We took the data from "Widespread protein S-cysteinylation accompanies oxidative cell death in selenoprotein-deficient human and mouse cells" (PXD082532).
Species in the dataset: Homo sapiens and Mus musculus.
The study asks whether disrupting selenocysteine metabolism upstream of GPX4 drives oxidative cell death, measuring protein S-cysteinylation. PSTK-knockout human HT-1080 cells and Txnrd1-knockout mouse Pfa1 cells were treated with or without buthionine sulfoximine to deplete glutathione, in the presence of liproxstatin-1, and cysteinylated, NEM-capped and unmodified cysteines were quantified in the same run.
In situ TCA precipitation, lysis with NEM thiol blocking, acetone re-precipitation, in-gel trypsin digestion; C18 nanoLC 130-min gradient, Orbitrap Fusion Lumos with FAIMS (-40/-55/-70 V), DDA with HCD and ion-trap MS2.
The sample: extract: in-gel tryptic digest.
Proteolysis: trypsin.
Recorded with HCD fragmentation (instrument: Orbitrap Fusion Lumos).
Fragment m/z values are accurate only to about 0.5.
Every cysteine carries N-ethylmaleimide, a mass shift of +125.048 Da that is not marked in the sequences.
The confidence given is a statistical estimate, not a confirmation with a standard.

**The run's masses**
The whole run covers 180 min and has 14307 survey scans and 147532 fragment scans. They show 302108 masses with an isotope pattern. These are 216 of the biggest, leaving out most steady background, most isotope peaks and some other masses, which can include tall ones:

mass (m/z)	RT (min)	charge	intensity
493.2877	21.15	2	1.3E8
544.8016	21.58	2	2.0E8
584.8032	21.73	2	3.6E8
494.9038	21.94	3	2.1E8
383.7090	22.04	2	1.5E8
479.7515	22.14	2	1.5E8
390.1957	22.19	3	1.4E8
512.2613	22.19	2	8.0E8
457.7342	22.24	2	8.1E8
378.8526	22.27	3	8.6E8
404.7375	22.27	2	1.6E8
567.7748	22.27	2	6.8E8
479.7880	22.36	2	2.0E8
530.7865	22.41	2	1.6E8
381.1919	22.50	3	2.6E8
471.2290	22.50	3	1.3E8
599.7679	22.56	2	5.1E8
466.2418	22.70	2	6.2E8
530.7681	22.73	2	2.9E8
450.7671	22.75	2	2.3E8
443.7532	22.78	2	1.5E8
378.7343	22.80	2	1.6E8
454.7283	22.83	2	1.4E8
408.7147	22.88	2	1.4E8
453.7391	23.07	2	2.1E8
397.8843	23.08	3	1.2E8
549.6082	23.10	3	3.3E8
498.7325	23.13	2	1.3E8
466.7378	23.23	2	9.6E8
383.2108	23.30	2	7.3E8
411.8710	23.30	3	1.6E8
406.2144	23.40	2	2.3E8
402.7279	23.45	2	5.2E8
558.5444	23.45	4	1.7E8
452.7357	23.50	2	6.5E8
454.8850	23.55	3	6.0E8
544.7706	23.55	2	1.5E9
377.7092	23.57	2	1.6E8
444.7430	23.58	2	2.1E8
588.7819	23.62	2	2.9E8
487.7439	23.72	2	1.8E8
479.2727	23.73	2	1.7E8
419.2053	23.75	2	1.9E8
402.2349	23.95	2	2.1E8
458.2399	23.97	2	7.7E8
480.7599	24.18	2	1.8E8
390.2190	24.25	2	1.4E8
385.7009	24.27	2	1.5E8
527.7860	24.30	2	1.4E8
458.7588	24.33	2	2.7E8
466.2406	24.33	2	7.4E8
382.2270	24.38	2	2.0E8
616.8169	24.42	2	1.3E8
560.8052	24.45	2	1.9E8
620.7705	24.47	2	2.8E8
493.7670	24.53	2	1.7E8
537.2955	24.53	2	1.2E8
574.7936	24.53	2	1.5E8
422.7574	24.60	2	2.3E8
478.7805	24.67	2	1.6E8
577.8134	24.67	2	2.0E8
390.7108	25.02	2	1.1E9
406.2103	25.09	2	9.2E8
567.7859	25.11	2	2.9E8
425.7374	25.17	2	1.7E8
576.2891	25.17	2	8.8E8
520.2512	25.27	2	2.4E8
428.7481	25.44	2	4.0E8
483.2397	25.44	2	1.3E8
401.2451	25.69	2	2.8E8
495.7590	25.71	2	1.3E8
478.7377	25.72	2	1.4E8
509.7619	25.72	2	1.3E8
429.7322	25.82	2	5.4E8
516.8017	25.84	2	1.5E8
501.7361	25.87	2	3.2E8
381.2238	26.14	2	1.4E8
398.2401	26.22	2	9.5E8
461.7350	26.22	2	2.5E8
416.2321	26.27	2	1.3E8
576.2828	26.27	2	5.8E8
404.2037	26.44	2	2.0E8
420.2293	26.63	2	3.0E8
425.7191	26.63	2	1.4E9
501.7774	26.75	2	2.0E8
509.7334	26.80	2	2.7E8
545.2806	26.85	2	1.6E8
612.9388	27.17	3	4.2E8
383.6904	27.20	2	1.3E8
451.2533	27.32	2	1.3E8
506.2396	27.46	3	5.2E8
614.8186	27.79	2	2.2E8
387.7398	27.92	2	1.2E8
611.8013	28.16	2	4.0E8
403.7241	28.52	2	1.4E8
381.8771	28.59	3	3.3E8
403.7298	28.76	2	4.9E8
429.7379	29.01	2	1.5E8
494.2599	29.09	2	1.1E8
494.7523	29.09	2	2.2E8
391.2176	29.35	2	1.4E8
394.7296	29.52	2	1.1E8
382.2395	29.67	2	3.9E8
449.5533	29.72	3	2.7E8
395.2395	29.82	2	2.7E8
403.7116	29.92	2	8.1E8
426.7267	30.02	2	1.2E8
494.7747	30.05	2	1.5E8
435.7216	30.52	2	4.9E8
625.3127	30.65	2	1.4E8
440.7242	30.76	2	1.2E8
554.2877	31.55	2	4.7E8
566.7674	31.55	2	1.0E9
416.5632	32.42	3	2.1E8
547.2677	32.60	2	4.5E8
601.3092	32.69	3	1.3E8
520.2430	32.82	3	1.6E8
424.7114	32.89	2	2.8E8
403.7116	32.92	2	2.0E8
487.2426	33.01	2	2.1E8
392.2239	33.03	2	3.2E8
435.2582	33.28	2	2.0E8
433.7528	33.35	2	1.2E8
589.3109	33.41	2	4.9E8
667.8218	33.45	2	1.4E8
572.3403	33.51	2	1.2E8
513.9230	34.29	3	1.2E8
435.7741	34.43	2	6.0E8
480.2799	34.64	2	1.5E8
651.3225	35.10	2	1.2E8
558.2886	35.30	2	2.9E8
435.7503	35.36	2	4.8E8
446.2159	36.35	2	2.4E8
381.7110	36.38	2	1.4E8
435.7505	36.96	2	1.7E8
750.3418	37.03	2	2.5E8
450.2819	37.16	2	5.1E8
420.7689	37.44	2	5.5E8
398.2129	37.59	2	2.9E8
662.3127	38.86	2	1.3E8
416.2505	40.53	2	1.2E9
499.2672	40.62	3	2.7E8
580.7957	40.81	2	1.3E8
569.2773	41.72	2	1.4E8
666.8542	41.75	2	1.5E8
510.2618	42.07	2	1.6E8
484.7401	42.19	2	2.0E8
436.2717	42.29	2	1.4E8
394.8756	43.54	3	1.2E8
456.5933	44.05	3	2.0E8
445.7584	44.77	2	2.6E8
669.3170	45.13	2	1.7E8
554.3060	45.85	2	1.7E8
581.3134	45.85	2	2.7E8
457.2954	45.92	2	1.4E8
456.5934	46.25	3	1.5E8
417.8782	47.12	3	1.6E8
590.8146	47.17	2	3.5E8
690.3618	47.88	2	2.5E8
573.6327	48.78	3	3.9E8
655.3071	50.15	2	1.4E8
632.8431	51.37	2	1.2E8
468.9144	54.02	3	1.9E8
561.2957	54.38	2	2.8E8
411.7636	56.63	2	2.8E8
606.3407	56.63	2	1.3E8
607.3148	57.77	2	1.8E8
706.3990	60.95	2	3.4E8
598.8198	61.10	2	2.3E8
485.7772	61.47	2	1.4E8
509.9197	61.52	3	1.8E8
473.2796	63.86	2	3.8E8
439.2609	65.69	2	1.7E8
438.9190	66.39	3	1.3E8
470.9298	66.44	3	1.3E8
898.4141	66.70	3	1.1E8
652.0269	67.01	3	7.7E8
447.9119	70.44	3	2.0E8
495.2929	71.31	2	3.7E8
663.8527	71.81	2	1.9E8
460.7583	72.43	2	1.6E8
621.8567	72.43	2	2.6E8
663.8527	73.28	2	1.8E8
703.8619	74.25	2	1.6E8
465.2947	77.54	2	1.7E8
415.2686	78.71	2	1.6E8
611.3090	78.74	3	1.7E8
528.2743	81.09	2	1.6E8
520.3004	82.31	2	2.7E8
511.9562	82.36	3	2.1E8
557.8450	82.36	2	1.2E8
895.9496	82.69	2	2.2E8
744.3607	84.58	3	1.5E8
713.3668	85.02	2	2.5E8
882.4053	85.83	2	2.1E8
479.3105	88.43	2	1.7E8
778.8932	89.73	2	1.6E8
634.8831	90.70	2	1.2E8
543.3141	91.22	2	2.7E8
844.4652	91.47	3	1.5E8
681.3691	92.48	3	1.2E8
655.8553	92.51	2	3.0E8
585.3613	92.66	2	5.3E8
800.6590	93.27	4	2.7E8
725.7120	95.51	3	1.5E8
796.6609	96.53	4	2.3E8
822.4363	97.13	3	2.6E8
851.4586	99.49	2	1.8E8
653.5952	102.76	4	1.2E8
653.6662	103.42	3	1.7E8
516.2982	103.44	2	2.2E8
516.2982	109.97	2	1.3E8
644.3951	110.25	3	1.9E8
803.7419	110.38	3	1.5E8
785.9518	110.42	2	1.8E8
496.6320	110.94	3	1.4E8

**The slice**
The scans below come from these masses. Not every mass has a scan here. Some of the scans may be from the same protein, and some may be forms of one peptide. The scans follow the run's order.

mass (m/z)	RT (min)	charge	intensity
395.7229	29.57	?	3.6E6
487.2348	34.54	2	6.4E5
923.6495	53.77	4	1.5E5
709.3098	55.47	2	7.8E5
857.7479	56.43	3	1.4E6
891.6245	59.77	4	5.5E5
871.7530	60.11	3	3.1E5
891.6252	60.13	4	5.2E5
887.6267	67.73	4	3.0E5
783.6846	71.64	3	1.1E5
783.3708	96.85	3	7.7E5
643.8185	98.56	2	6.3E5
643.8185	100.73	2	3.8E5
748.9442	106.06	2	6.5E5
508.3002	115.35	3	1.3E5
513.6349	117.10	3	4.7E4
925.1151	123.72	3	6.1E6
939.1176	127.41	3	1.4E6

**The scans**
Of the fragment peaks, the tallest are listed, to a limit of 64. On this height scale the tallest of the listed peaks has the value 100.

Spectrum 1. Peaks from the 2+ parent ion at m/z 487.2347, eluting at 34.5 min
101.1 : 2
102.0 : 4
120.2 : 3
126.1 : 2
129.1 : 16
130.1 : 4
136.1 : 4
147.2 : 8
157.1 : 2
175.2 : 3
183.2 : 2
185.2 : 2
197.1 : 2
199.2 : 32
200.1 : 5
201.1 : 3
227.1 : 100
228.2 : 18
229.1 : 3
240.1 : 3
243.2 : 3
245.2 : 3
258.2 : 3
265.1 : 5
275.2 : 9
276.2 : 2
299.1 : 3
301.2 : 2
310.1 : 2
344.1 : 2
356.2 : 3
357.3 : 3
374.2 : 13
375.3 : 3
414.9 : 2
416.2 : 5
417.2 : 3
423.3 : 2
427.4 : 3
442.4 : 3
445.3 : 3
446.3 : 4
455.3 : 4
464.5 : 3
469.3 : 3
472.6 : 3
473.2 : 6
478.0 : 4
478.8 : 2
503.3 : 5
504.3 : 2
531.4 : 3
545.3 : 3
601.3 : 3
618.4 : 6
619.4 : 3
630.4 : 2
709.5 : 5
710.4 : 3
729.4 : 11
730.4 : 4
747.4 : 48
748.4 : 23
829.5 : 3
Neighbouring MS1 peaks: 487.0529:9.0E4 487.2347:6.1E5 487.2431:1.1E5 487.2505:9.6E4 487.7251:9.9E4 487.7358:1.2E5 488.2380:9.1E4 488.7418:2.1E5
Candidate sequences:
#1 [Gln->pyro-Glu]-QDEFPVQK | near certain, 99%
From: Glutamine and serine-rich protein 1 (Qser1, A0A338P6K9, Mus musculus)
What each peak is:
b2	227.1
y6	747.4
a2	199.2
y6 13C	748.4
y1-18	129.1
y3 or y6^2	374.2
y6-18	729.4
y2	275.2
y1	147.2
y5	618.4
b4	503.3
y5 13C	619.4
b3	356.2
y2-17	258.2
imm. F	120.2
b4 13C	504.3

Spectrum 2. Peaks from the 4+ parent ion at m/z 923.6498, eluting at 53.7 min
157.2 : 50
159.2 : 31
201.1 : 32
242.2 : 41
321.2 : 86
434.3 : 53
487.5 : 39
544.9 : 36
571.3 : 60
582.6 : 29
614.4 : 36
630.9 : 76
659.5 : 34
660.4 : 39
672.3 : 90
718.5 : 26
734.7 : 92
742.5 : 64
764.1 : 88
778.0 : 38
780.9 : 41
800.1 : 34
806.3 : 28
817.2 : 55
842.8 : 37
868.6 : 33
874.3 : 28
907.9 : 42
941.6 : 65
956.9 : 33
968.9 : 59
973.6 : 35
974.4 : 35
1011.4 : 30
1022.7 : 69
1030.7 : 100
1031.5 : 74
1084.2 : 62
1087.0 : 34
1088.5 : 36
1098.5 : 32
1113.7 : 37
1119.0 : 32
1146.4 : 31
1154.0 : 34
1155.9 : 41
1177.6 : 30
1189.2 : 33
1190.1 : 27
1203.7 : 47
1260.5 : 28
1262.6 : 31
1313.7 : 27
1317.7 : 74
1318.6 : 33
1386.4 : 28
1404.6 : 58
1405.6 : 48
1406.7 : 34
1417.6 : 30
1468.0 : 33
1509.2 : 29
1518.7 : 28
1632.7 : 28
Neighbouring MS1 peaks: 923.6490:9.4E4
Candidate sequences:
#1 KIALESEGRPEEQM[Oxidation]ESDNCSGGDDDWTHLSSK | near certain, 99%
From: Sequestosome-1 (SQSTM1, Q13501, Homo sapiens)
What each peak is:
b18^2	1030.7
b13^2	734.7
y6	672.3
y3	321.2
y11^2	630.9
y12	1317.7
y19^3	742.5
y5	571.3
y13	1404.6
y4	434.3
b3^2	157.2
y13 13C	1405.6
y10	1203.7
b2	242.2
y9	1088.5
y8 or b17^2	973.6
b28^3	1087.0
y12^2	659.5
y12 13C	1318.6
imm. W	159.2
b25^2	1417.6
y13-18	1386.4
y14	1632.7
y15^2	874.3
y11	1260.5

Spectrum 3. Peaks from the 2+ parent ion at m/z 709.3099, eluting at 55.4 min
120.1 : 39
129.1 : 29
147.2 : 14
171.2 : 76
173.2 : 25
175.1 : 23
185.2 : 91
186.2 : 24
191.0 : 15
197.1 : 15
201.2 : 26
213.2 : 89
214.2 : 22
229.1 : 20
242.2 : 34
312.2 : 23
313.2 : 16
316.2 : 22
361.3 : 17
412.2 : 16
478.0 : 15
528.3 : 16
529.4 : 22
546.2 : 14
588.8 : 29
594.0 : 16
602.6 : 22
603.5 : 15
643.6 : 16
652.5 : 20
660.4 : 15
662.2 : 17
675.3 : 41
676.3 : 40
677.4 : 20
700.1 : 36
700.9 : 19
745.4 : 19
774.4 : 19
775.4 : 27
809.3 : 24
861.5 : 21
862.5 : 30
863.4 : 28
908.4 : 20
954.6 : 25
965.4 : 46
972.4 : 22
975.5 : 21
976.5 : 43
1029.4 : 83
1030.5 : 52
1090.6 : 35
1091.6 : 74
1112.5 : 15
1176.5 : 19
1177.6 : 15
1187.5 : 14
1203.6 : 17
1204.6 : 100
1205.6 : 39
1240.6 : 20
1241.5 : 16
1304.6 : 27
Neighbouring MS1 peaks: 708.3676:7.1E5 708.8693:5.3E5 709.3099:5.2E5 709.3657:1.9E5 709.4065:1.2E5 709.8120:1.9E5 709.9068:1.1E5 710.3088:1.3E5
Candidate sequences:
#1 IGAFGYM[Oxidation]ECSAK | near certain, 99%
From: Transforming protein RhoA (RHOA, P61586, Homo sapiens)
What each peak is:
y8	1029.4
b2	171.2
y8 13C	1030.5
imm. F	120.1
precursor-18^2	700.1
b3	242.2
y1-18	129.1
y9^2	588.8
y11	1304.6
y2-17	201.2
y6	809.3
y7	972.4
y9	1176.5
y5	662.2
a4	361.3
y9 13C	1177.6
y1	147.2

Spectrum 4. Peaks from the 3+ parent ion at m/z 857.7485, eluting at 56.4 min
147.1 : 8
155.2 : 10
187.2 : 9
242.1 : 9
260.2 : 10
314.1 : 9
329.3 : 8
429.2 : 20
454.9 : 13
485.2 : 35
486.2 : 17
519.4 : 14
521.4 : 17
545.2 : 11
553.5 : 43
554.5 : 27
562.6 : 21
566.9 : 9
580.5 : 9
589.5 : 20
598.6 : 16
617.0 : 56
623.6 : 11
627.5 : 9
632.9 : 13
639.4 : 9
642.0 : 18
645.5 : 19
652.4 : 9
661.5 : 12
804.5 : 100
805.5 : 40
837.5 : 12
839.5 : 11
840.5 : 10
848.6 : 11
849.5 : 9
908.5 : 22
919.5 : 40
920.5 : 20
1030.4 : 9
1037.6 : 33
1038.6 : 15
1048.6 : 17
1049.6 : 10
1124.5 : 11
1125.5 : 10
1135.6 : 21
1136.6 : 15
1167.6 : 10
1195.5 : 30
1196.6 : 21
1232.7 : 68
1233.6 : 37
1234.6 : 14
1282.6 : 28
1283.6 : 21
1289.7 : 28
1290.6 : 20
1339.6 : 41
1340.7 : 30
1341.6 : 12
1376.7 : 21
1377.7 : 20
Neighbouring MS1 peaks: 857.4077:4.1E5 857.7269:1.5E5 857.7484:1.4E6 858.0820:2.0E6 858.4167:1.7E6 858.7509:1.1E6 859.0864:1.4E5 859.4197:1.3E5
Candidate sequences:
#1 AGEARPGPTAESASGPSEDPSVNFLK | near certain, 99%
From: Sequestosome-1 (SQSTM1, Q13501, Homo sapiens)
What each peak is:
y7	804.5
y11	1232.7
y11^2	617.0
b15	1339.6
y7 13C	805.5
y8	919.5
y11 13C	1233.6
b5	485.2
b11	1037.6
b15 13C	1340.7
b13	1195.5
b14	1282.6
y12	1289.7
b10	908.5
b13 13C	1196.6
y13	1376.7
y10	1135.6
b14 13C	1283.6
b13-18^2	589.5
y12 13C	1290.6
y13 13C	1377.7
y8 13C	920.5
y12^2	645.5
b14^2	642.0
y4	521.4
y9	1048.6
b13^2	598.6
y10 13C	1136.6
b11 13C	1038.6
b11^2	519.4
b10^2	454.9
b14-18^2	632.9
b9	837.5
b15-18^2	661.5
b12	1124.5
y9 13C	1049.6
y2	260.2
b7	639.4
y1	147.1
b4	329.3

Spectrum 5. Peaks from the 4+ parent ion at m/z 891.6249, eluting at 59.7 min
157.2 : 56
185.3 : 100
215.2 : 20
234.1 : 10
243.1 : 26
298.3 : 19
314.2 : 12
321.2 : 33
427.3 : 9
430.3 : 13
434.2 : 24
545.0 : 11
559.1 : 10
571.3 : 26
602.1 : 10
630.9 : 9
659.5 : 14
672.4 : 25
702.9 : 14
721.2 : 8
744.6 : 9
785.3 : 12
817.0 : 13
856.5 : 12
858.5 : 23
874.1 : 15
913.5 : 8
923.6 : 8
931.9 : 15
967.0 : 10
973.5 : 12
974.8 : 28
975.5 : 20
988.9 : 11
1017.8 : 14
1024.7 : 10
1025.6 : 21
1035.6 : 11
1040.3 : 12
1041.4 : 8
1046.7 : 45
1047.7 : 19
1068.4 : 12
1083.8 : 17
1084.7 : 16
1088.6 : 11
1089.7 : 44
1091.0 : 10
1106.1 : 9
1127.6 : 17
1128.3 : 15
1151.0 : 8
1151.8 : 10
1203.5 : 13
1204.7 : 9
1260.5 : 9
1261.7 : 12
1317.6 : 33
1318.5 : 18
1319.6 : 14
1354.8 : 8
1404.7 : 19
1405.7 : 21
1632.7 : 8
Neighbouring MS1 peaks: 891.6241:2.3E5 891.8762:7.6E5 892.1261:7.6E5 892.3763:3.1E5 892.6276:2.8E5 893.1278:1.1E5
Relative to scan 2, this peptide measures about 128.10 Da lighter. The peaks in common include scan 2's y10, y11, y11^2, y12, y12^2, y13, y14 and y15^2.
Candidate sequences:
#1 IALESEGRPEEQM[Oxidation]ESDNCSGGDDDWTHLSSK | near certain, 99%
From: Sequestosome-1 (SQSTM1, Q13501, Homo sapiens)
What each peak is:
b2	185.3
a2	157.2
y27^3	1046.7
y28^3	1089.7
y3	321.2
y12	1317.6
y17^2 or y25^3	974.8
y5	571.3
y6	672.4
y4	434.2
y7	858.5
y13 13C	1405.7
y13	1404.7
b3	298.3
y12 13C	1318.5
y15^2	874.1
y13^2	702.9
y12^2	659.5
y14^2	817.0
y10	1203.5
y20^3	785.3
b8	856.5
y8	973.5
y9^2	545.0
y9	1088.6
y2	234.1
y11^2	630.9
y11	1260.5
y10 13C	1204.7
b4	427.3
y23^2	1354.8
y30^3	1151.0
y14	1632.7

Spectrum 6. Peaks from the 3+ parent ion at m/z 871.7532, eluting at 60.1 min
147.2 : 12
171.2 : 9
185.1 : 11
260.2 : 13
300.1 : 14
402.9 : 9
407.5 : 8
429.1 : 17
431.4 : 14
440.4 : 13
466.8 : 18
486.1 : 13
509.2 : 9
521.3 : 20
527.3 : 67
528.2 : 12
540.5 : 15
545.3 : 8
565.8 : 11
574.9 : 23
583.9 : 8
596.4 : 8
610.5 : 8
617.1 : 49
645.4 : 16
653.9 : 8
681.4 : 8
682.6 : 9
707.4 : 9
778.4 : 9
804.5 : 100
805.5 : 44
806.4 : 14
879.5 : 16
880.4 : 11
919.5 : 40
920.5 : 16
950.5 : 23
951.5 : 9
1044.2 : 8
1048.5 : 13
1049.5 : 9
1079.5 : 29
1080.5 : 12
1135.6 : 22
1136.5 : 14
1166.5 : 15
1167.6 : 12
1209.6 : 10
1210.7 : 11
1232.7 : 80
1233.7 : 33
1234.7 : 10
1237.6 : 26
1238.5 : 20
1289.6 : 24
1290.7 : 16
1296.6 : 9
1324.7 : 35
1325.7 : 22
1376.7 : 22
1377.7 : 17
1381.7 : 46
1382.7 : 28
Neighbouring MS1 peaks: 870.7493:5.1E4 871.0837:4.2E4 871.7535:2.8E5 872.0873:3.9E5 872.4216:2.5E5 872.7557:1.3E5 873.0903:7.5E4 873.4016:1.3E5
Against scan 4, the neutral mass is about 42.01 Da heavier. Recurring here: scan 4's y8, y9, y10, y11, y11^2, y12, y12^2 and y13. Shifted by that mass: scan 4's b5 to 527.3, b7 to 681.4, b9 to 879.5, b10 to 950.5, b11 to 1079.5.
Candidate sequences:
#1 [Acetyl]-AGEARPGPTAESASGPSEDPSVNFLK | likely, 80%
From: Sequestosome-1 (SQSTM1, Q13501, Homo sapiens), if the peptide is right
What each peak is:
y7	804.5
y11	1232.7
b5	527.3
y11^2	617.1
b15	1381.7
y7 13C	805.5
y8	919.5
b14	1324.7
y11 13C	1233.7
b11	1079.5
b15 13C	1382.7
b13	1237.6
y12	1289.6
b10	950.5
y13	1376.7
y10	1135.6
b14 13C	1325.7
b13 13C	1238.5
y4	521.3
y13 13C	1377.7
y12^2	645.4
y8 13C	920.5
y12 13C	1290.7
b9	879.5
b11^2	540.5
b12	1166.5
b3	300.1
y10 13C	1136.5
y2	260.2
b9^2	440.4
y9	1048.5
b12 13C	1167.6
b11 13C	1080.5
y1	147.2
b5 13C	528.2
b9 13C	880.4
y6	707.4
y7^2	402.9
b10 13C	951.5
b15-18^2	682.6
b8	778.4
b2	171.2
b5-18	509.2
y9 13C	1049.5
b14-18^2	653.9
b7	681.4
y21^2	1044.2
b13-18^2	610.5
b12^2	583.9

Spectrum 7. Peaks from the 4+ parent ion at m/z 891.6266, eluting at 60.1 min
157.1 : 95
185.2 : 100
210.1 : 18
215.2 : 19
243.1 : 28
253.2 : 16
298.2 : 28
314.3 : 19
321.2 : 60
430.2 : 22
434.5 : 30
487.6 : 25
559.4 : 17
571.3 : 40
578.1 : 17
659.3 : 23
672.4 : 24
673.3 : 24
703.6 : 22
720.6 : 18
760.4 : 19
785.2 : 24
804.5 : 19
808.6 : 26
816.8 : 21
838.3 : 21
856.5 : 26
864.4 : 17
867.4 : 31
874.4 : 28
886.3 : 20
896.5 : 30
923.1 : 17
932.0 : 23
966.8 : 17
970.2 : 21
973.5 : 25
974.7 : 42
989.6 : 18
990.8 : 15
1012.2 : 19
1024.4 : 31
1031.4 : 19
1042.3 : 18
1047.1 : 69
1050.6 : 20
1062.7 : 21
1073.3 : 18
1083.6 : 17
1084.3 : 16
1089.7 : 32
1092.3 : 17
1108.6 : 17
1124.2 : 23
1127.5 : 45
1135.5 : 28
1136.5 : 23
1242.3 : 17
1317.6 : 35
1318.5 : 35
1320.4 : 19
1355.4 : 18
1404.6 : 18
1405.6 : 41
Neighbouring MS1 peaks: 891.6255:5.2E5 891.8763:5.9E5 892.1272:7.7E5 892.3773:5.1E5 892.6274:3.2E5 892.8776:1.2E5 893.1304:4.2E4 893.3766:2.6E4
Same precursor as scan 5 and at about the same time. The peaks in common include that scan's y6, y8, y12, y12^2, y13, y14^2, y20^3 and y28^3.
Candidate sequences:
#1 IALESEGRPEEQM[Oxidation]ESDNCSGGDDDWTHLSSK | very likely, 90%
From: Sequestosome-1 (SQSTM1, Q13501, Homo sapiens)
What each peak is:
b2	185.2
a2	157.1
y3	321.2
y29^3	1127.5
y25^3 or y17^2	974.7
y5	571.3
y12	1317.6
y12 13C	1318.5
y28^3	1089.7
b3	298.2
b14^2	808.6
b8	856.5
y8	973.5
y6	672.4
y20^3	785.2
y12^2	659.3
b19^2	1124.2
y14^2	816.8
y13	1404.6

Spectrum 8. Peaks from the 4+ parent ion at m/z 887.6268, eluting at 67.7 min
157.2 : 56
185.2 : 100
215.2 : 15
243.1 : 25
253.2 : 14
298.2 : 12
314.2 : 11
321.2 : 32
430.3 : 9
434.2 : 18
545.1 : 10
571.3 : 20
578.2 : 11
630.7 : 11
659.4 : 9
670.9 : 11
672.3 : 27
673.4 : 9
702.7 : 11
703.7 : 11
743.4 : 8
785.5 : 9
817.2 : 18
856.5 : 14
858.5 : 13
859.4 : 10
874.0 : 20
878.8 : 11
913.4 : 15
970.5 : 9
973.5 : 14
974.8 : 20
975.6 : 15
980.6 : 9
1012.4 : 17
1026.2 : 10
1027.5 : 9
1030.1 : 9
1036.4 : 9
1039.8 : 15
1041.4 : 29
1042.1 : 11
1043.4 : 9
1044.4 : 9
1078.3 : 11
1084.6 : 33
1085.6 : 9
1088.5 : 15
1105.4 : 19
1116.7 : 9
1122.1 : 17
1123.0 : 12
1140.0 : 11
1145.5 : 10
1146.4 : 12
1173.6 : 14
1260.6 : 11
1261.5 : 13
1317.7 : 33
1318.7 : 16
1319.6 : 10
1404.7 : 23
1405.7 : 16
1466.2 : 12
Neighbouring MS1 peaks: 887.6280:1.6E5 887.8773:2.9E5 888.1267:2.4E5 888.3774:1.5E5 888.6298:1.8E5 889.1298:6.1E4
Relative to scan 5, this peptide measures about 15.99 Da lighter. The peaks in common include that scan's y7, y8, y9, y11, y12, y12^2, y13 and y15^2. Moved by the same mass, divided by the ion's charge: that scan's y27^3 to 1041.4, y28^3 to 1084.6.
Candidate sequences:
#1 IALESEGRPEEQMESDNCSGGDDDWTHLSSK | near certain, 99%
From: Sequestosome-1 (SQSTM1, Q13501, Homo sapiens)
What each peak is:
b2	185.2
a2	157.2
y28^3	1084.6
y12	1317.7
y3	321.2
y27^3	1041.4
y6 or a7	672.3
y13	1404.7
y5	571.3
y17^2	974.8
y15^2	874.0
y4	434.2
y29^3	1122.1
y26^3	1012.4
y13 13C	1405.7
y12 13C	1318.7
y9	1088.5
b8	856.5
y8	973.5
y7	858.5
b3	298.2
y11	1260.6
y12^2	659.4

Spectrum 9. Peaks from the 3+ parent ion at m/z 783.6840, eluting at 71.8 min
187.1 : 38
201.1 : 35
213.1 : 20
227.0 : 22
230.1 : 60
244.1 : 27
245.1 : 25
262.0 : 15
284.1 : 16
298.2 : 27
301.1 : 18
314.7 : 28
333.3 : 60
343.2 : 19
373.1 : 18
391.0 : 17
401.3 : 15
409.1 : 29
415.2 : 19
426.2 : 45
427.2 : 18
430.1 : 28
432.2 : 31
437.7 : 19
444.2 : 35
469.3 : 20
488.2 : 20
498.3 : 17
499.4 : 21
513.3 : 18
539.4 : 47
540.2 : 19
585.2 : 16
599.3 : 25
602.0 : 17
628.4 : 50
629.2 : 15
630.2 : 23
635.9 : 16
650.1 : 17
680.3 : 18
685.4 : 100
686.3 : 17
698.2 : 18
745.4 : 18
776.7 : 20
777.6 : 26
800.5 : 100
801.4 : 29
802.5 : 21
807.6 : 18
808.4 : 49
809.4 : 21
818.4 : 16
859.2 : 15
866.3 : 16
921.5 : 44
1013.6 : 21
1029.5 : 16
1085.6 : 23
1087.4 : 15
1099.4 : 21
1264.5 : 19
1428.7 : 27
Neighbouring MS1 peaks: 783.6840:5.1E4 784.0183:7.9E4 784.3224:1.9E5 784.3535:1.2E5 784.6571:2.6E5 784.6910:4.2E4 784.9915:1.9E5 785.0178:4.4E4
Candidate sequences:
#1 NM[Oxidation]VHPNVICDGCN[Deamidated]GPVVGTR | near certain, 99%
From: Sequestosome-1 (SQSTM1, Q13501, Homo sapiens)
What each peak is:
y8	800.5
y7	685.4
y3	333.3
y6	628.4
b7	808.4
b8	921.5
y4	432.2
y8 13C	801.4
y6^2	314.7
y12	1428.7
b5^2	298.2
b2-18	244.1
y10	1085.6
b7 13C	809.4
y4-17	415.2
b3-18 or y7^2	343.2
b10	1264.5
y5-18	513.3
b4	498.3
y7 13C	686.3

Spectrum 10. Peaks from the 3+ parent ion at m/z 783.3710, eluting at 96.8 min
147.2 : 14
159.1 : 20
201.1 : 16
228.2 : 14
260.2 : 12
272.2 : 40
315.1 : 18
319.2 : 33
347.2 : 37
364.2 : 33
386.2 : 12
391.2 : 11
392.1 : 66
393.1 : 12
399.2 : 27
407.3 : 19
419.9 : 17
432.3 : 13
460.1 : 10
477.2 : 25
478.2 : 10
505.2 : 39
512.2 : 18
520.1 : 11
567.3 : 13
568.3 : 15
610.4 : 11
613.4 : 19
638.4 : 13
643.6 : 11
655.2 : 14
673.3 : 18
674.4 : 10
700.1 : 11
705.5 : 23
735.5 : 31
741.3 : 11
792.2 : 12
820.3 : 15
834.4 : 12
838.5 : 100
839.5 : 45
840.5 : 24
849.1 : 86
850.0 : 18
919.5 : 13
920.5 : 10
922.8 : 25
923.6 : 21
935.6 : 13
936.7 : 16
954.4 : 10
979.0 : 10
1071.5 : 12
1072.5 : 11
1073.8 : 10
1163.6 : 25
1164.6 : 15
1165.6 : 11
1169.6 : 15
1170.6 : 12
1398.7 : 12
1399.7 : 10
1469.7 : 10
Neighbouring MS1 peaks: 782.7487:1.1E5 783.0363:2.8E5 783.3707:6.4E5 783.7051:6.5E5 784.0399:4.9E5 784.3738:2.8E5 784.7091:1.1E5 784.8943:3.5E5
Candidate sequences:
#1 CYLFGGLANDSEDPKNNIPR | near certain, 99%
From: Host cell factor 1 (HCFC1, P51610, Homo sapiens)
What each peak is:
y7	838.5
y16^2	849.1
b2	392.1
y7 13C	839.5
y2	272.2
b3	505.2
a2	364.2
y13^2	735.5
a3 or y8^2	477.2
y17^2	922.8
y5	613.4
y7^2	419.9
a1	201.1
y15^2	820.3
y10	1169.6
y8-18	935.6
y12	1398.7
y14^2	792.2
y10 13C	1170.6
b2 13C	393.1
y12^2	700.1
y18^2	979.0
y12 13C	1399.7
y13	1469.7

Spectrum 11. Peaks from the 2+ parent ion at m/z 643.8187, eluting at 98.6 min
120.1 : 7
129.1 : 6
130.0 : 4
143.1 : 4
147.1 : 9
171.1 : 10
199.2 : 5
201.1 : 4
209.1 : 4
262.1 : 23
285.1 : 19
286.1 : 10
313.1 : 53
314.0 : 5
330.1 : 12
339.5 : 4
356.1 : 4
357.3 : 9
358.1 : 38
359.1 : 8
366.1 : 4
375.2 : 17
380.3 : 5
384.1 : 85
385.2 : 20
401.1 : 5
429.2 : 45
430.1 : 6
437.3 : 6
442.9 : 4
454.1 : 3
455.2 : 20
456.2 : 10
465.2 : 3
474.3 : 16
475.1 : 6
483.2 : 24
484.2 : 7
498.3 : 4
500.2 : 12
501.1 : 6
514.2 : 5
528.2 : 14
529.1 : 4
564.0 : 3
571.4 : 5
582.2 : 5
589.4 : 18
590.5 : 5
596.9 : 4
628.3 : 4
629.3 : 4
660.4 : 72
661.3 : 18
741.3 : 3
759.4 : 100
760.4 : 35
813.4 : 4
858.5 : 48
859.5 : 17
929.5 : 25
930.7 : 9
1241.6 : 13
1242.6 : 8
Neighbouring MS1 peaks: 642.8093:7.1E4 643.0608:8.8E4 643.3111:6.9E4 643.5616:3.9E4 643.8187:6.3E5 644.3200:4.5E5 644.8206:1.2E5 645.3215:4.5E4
Candidate sequences:
#1 CEAVVADVLDK | near certain, 99%
From: Peroxisomal multifunctional enzyme type 2 (HSD17B4, P51659, Homo sapiens)
What each peak is:
y7	759.4
y6	660.4
y8	858.5
b3	429.2
b2	358.1
y7 13C	760.4
y9	929.5
y2	262.1
y6 13C	661.3
y5	589.4
y3	375.2
y8 13C	859.5
y4	474.3
b4	528.2
a4	500.2
a2	330.1
y1	147.1
y9 13C	930.7
y3-18	357.3
b2 13C	359.1
y1-18	129.1
b3 13C	430.1
y4 13C	475.1
a3	401.1
y5-18	571.4
y7^2	380.3
y5 13C	590.5
b4 13C	529.1
a1	201.1
b7	813.4

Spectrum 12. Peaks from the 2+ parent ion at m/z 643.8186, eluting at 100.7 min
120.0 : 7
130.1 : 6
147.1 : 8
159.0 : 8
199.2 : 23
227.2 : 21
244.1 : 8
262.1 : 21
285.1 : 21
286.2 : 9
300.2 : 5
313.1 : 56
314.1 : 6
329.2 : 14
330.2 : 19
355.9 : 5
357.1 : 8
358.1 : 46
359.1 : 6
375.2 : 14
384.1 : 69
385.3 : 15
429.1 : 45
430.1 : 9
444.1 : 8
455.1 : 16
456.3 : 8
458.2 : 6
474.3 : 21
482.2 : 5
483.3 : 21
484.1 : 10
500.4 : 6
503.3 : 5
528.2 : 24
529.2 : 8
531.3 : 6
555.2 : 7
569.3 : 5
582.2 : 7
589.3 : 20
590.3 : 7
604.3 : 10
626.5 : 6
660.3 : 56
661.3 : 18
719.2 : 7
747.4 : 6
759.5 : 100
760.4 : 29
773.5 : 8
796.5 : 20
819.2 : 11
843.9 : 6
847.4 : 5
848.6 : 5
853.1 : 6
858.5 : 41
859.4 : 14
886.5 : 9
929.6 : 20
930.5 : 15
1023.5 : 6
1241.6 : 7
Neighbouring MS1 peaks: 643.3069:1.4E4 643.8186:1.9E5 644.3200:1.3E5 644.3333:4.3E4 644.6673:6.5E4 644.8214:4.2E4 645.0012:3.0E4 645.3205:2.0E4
Same precursor as scan 11, but 2 min later. Recurring here: that scan's y2, y3, y4, y5, y6, y7, y8 and y9.
Candidate sequences:
#1 CEAVVADVLDK | near certain, 99%
From: Peroxisomal multifunctional enzyme type 2 (HSD17B4, P51659, Homo sapiens)
What each peak is:
y7	759.5
y6	660.3
b2	358.1
b3	429.1
y8	858.5
y7 13C	760.4
b4	528.2
y4	474.3
y2	262.1
y5	589.3
y9	929.6
a2	330.2
y6 13C	661.3
y9 13C	930.5
y3	375.2
y8 13C	859.4
b3 13C	430.1
y3-18	357.1
y1	147.1
b4 13C	529.2
y2-18	244.1
y5 13C	590.3
b2 13C	359.1
a4	500.4
y1-17	130.1

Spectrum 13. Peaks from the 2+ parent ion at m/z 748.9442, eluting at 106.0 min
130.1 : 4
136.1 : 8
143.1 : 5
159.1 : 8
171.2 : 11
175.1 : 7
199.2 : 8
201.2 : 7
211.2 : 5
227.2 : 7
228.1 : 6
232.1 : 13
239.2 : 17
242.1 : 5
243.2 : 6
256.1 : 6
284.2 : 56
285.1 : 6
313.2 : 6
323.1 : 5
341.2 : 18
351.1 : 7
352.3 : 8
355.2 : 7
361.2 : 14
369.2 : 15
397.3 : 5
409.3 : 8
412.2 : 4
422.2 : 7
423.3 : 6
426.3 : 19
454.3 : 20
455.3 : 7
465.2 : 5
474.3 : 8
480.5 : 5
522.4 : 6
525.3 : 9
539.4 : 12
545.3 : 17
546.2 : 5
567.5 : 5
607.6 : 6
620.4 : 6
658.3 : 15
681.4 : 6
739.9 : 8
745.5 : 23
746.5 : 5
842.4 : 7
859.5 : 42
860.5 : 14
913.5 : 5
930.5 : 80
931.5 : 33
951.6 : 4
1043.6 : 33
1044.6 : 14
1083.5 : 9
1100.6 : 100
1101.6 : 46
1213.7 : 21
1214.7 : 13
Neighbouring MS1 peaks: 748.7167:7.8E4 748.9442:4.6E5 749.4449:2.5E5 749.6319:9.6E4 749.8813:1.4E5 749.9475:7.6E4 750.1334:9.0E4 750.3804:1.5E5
Candidate sequences:
#1 LGLLGLANSLAIEGR | near certain, 99%
From: Peroxisomal multifunctional enzyme type 2 (HSD17B4, P51659, Homo sapiens)
What each peak is:
y11	1100.6
y9	930.5
b3	284.2
y11 13C	1101.6
y8	859.5
y9 13C	931.5
y10	1043.6
y7	745.5
y12	1213.7
b5	454.3
a5	426.3
y5	545.3
y6	658.3
a4	369.2
y8 13C	860.5
y3	361.2
y10 13C	1044.6
y2	232.1
y12 13C	1214.7
a6	539.4
b2	171.2
y11-17	1083.5
y4	474.3
precursor-18^2	739.9
y8-17	842.4
y1	175.1
b5 13C	455.3
y10^2	522.4
a3	256.1
b7-18	620.4
y5 13C	546.2
a2	143.1
y7 13C	746.5
y9-17	913.5
b4	397.3

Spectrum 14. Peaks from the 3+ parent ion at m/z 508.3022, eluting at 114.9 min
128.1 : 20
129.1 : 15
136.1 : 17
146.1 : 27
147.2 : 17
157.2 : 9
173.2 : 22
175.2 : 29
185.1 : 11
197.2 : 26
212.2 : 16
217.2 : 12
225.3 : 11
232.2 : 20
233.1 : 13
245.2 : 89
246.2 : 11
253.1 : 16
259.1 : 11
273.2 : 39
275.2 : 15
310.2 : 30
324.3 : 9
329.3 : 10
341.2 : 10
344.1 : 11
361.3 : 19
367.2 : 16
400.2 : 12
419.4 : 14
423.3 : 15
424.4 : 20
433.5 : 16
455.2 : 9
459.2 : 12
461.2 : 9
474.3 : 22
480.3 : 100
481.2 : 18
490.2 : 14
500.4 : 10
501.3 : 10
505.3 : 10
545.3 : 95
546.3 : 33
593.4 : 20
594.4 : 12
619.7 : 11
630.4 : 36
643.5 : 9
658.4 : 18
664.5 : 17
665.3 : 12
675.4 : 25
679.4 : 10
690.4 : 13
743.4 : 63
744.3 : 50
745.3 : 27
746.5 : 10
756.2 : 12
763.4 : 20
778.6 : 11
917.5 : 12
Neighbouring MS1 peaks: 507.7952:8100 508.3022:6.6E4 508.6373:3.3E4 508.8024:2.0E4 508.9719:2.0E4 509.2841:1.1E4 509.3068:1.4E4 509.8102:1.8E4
Against scan 13, this peptide measures about 26.01 Da heavier. The peaks in common include scan 13's y1, y2, y3, y4, y5 and y6. Moved by the same mass: scan 13's b2 to 197.2, b3 to 310.2, b4 to 423.3, b5 to 480.3.
Candidate sequences:
#1 [Delta:H(2)C(2)]-LGLLGLANSLAIEGR | very likely, 90%
From: Peroxisomal multifunctional enzyme type 2 (HSD17B4, P51659, Homo sapiens)
What each peak is:
b5	480.3
y5	545.3
y5^2	273.2
y5 13C	546.3
b3	310.2
y1	175.2
b2	197.2
y4	474.3
y2	232.2
b6	593.4
b9-18^2	424.4
y3	361.3
y6	658.4
b5 13C	481.2
b7	664.5
b9^2	433.5
b4	423.3
y1-18	157.2

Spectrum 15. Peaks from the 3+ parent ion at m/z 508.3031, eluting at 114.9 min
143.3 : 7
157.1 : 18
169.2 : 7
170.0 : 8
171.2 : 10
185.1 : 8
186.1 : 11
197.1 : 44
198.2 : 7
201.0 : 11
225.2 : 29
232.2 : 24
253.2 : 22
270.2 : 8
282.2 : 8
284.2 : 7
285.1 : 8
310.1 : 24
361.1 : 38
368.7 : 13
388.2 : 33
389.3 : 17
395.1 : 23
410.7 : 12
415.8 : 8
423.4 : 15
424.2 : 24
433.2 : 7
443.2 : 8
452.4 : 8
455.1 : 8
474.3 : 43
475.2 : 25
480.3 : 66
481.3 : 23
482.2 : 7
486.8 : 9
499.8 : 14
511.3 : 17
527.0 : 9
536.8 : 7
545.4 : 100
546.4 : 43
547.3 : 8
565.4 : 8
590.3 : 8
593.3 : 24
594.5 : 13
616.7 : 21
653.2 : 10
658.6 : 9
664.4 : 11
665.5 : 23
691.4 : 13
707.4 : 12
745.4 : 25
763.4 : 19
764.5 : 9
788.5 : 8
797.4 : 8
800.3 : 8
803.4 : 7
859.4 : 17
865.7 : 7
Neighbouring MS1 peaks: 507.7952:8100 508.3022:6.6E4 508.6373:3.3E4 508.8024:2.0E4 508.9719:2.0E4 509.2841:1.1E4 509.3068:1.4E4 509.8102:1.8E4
Same precursor as scan 14 and at about the same time. The peaks in common include scan 14's b5, b6, b7, b9^2, y2, y3, y4 and y5.
Candidate sequences:
#1 [Delta:H(2)C(2)]-LGLLGLANSLAIEGR | very likely, 90%
From: Peroxisomal multifunctional enzyme type 2 (HSD17B4, P51659, Homo sapiens)
What each peak is:
y5	545.4
b5	480.3
b2	197.1
y4	474.3
y5 13C	546.4
y3	361.1
y7	745.4
b3	310.1
b6	593.3
y2	232.2
b5 13C	481.3
y1-18	157.1
y8	859.4
b4	423.4
b7	664.4
a3	282.2
b9^2	433.2
a2	169.2
b9	865.7

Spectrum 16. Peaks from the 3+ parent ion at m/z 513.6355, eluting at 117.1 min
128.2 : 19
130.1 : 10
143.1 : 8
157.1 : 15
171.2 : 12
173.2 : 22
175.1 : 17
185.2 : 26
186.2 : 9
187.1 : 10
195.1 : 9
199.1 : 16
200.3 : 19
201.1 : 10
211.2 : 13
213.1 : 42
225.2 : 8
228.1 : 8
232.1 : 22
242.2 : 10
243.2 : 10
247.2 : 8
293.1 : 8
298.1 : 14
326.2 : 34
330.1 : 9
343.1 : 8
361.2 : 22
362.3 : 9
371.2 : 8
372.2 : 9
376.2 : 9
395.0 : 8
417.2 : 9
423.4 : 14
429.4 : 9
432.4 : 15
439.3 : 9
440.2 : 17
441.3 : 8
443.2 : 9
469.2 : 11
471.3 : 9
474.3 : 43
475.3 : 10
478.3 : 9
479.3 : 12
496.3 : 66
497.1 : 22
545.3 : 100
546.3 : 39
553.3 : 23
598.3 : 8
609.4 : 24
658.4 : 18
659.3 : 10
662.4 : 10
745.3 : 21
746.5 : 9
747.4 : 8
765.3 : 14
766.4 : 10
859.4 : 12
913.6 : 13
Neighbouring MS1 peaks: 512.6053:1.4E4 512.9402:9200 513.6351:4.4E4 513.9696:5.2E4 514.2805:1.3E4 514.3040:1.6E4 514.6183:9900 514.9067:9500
Against scan 13, this peptide measures about 42.01 Da heavier. Recurring here: scan 13's y1, y2, y3, y4, y5, y6, y7 and y8. Moved by the same mass: scan 13's b2 to 213.1, b3 to 326.2, b4 to 439.3, b5 to 496.3.
Candidate sequences:
#1 [Acetyl]-LGLLGLANSLAIEGR | very likely, 85%
From: Peroxisomal multifunctional enzyme type 2 (HSD17B4, P51659, Homo sapiens)
What each peak is:
y5	545.3
b5	496.3
y4	474.3
b2	213.1
y5 13C	546.3
b3	326.2
b6	609.4
b5 13C	497.1
y3	361.2
y2	232.1
y7	745.3
y6	658.4
y1	175.1
y1-18	157.1
b9-18^2	432.4
y8	859.4
y6 13C	659.3
y4 13C	475.3
b4	439.3
y7 13C	746.5
b5-18	478.3
b2-18	195.1

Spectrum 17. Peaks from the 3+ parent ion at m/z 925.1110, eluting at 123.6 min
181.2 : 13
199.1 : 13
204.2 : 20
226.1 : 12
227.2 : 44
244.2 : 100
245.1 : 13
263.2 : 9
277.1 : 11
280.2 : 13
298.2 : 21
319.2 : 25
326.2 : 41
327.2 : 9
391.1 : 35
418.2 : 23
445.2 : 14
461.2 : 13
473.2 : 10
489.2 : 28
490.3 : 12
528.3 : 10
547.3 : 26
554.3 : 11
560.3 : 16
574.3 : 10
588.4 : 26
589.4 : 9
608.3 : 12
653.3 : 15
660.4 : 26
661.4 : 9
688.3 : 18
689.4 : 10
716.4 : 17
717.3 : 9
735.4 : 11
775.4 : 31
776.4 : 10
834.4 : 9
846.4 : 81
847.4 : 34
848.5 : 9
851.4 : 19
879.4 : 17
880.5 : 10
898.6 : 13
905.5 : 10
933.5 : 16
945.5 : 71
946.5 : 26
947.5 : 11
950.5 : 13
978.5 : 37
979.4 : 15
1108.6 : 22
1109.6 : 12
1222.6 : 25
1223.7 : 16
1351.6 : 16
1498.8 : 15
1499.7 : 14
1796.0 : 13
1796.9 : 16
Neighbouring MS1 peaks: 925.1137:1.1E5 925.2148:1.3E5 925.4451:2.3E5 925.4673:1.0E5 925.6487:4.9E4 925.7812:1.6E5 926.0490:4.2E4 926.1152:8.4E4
Candidate sequences:
#1 DQFPEVYVPTVFENYVADIEVDGK | near certain, 99%
From: Transforming protein RhoA (RHOA, P61586, Homo sapiens)
What each peak is:
b2	244.2
y8	846.4
y9	945.5
b2-17	227.2
b8	978.5
b3	391.1
y8 13C	847.4
y7	775.4
y5	547.3
y9 13C	946.5
y6	660.4
y11	1222.6
y3	319.2
y4	418.2
y10	1108.6
y2	204.2
a7	851.4
a6	688.3
b7	879.4
b6	716.4
y16 13C	1796.9
y12	1351.6
y11 13C	1223.7
y13	1498.8
b8 13C	979.4
y13 13C	1499.7
a8	950.5
y16^2	898.6
y16	1796.0
y10 13C	1109.6
b2-18	226.1
b7 13C	880.5
y9^2	473.2
b6 13C	717.3
y6 13C	661.4

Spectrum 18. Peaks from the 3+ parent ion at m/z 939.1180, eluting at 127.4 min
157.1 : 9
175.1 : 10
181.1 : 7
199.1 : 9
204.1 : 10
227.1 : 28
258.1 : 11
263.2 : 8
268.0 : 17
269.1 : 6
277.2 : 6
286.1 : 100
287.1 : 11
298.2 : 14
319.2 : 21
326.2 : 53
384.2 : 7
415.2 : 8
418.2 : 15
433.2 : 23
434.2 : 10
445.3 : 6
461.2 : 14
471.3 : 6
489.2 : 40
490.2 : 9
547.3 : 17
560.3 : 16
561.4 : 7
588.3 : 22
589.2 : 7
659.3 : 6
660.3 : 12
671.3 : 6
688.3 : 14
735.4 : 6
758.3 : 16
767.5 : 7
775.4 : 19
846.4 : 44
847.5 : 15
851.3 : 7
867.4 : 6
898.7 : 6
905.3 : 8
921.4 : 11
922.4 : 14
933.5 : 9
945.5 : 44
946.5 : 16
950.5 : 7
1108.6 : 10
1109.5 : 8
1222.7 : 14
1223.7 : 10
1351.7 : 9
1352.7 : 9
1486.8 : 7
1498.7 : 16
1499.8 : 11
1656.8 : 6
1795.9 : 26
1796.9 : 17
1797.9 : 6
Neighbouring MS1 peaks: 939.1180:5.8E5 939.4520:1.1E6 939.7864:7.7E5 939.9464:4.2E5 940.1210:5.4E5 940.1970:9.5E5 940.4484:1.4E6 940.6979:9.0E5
Against scan 17, this peptide measures about 42.02 Da heavier. The peaks in common include that scan's y8, y9, y10, y11, y12, y13, y16 and y16^2. Shifted by that mass: scan 17's b2 to 286.1, b3 to 433.2, b6 to 758.3, b7 to 921.4.
Candidate sequences:
#1 [Acetyl]-DQFPEVYVPTVFENYVADIEVDGK | likely, 75%
From: Transforming protein RhoA (RHOA, P61586, Homo sapiens), if the peptide is right
What each peak is:
b2	286.1
y8	846.4
y9	945.5
y16	1795.9
b3	433.2
y3	319.2
y7	775.4
y16 13C	1796.9
b2-18	268.0
y5	547.3
y13	1498.7
b6	758.3
y9 13C	946.5
y8 13C	847.5
y4	418.2
b7^2	461.2
y11	1222.7
y6	660.3
b7	921.4
y13 13C	1499.8
a2	258.1
y10	1108.6
y11 13C	1223.7
y2	204.1
y12	1351.7
y12 13C	1352.7
precursor-18^3	933.5
y10 13C	1109.5
b3-18	415.2
y16^2	898.7
b5	659.3

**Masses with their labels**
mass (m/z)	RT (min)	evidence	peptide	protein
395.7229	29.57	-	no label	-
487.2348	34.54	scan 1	[Gln->pyro-Glu]-QDEFPVQK	Qser1
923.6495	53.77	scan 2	KIALESEGRPEEQM[Oxidation]ESDNCSGGDDDWTHLSSK	SQSTM1
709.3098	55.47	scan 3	IGAFGYM[Oxidation]ECSAK	RHOA
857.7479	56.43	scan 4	AGEARPGPTAESASGPSEDPSVNFLK	SQSTM1
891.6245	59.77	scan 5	IALESEGRPEEQM[Oxidation]ESDNCSGGDDDWTHLSSK	SQSTM1
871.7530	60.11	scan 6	[Acetyl]-AGEARPGPTAESASGPSEDPSVNFLK (uncertain)	SQSTM1, if the peptide is right
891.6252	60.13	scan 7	IALESEGRPEEQM[Oxidation]ESDNCSGGDDDWTHLSSK	SQSTM1
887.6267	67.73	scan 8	IALESEGRPEEQMESDNCSGGDDDWTHLSSK	SQSTM1
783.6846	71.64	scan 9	NM[Oxidation]VHPNVICDGCN[Deamidated]GPVVGTR	SQSTM1
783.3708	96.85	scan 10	CYLFGGLANDSEDPKNNIPR	HCFC1
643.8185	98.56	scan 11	CEAVVADVLDK	HSD17B4
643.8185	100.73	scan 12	CEAVVADVLDK	HSD17B4
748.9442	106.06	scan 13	LGLLGLANSLAIEGR	HSD17B4
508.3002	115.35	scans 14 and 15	[Delta:H(2)C(2)]-LGLLGLANSLAIEGR	HSD17B4
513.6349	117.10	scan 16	[Acetyl]-LGLLGLANSLAIEGR	HSD17B4
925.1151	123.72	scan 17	DQFPEVYVPTVFENYVADIEVDGK	RHOA
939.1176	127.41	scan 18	[Acetyl]-DQFPEVYVPTVFENYVADIEVDGK (uncertain)	RHOA, if the peptide is right

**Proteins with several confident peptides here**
- Scans 2, 4, 5, 7, 8 and 9: 4 peptides of Sequestosome-1 (SQSTM1, Q13501, Homo sapiens). These scans cover residues 120-139, 213-238 and 313-344 of its 440 residues. Scan 6 may belong here too.
- Scans 3 and 17: 2 peptides of Transforming protein RhoA (RHOA, P61586, Homo sapiens). These scans cover residues 28-51 and 151-162 of its 193 residues. Scan 18 may belong here too.
- Scans 11, 12, 13, 14, 15 and 16: 2 peptides of Peroxisomal multifunctional enzyme type 2 (HSD17B4, P51659, Homo sapiens). These scans cover residues 169-183 and 425-435 of its 736 residues.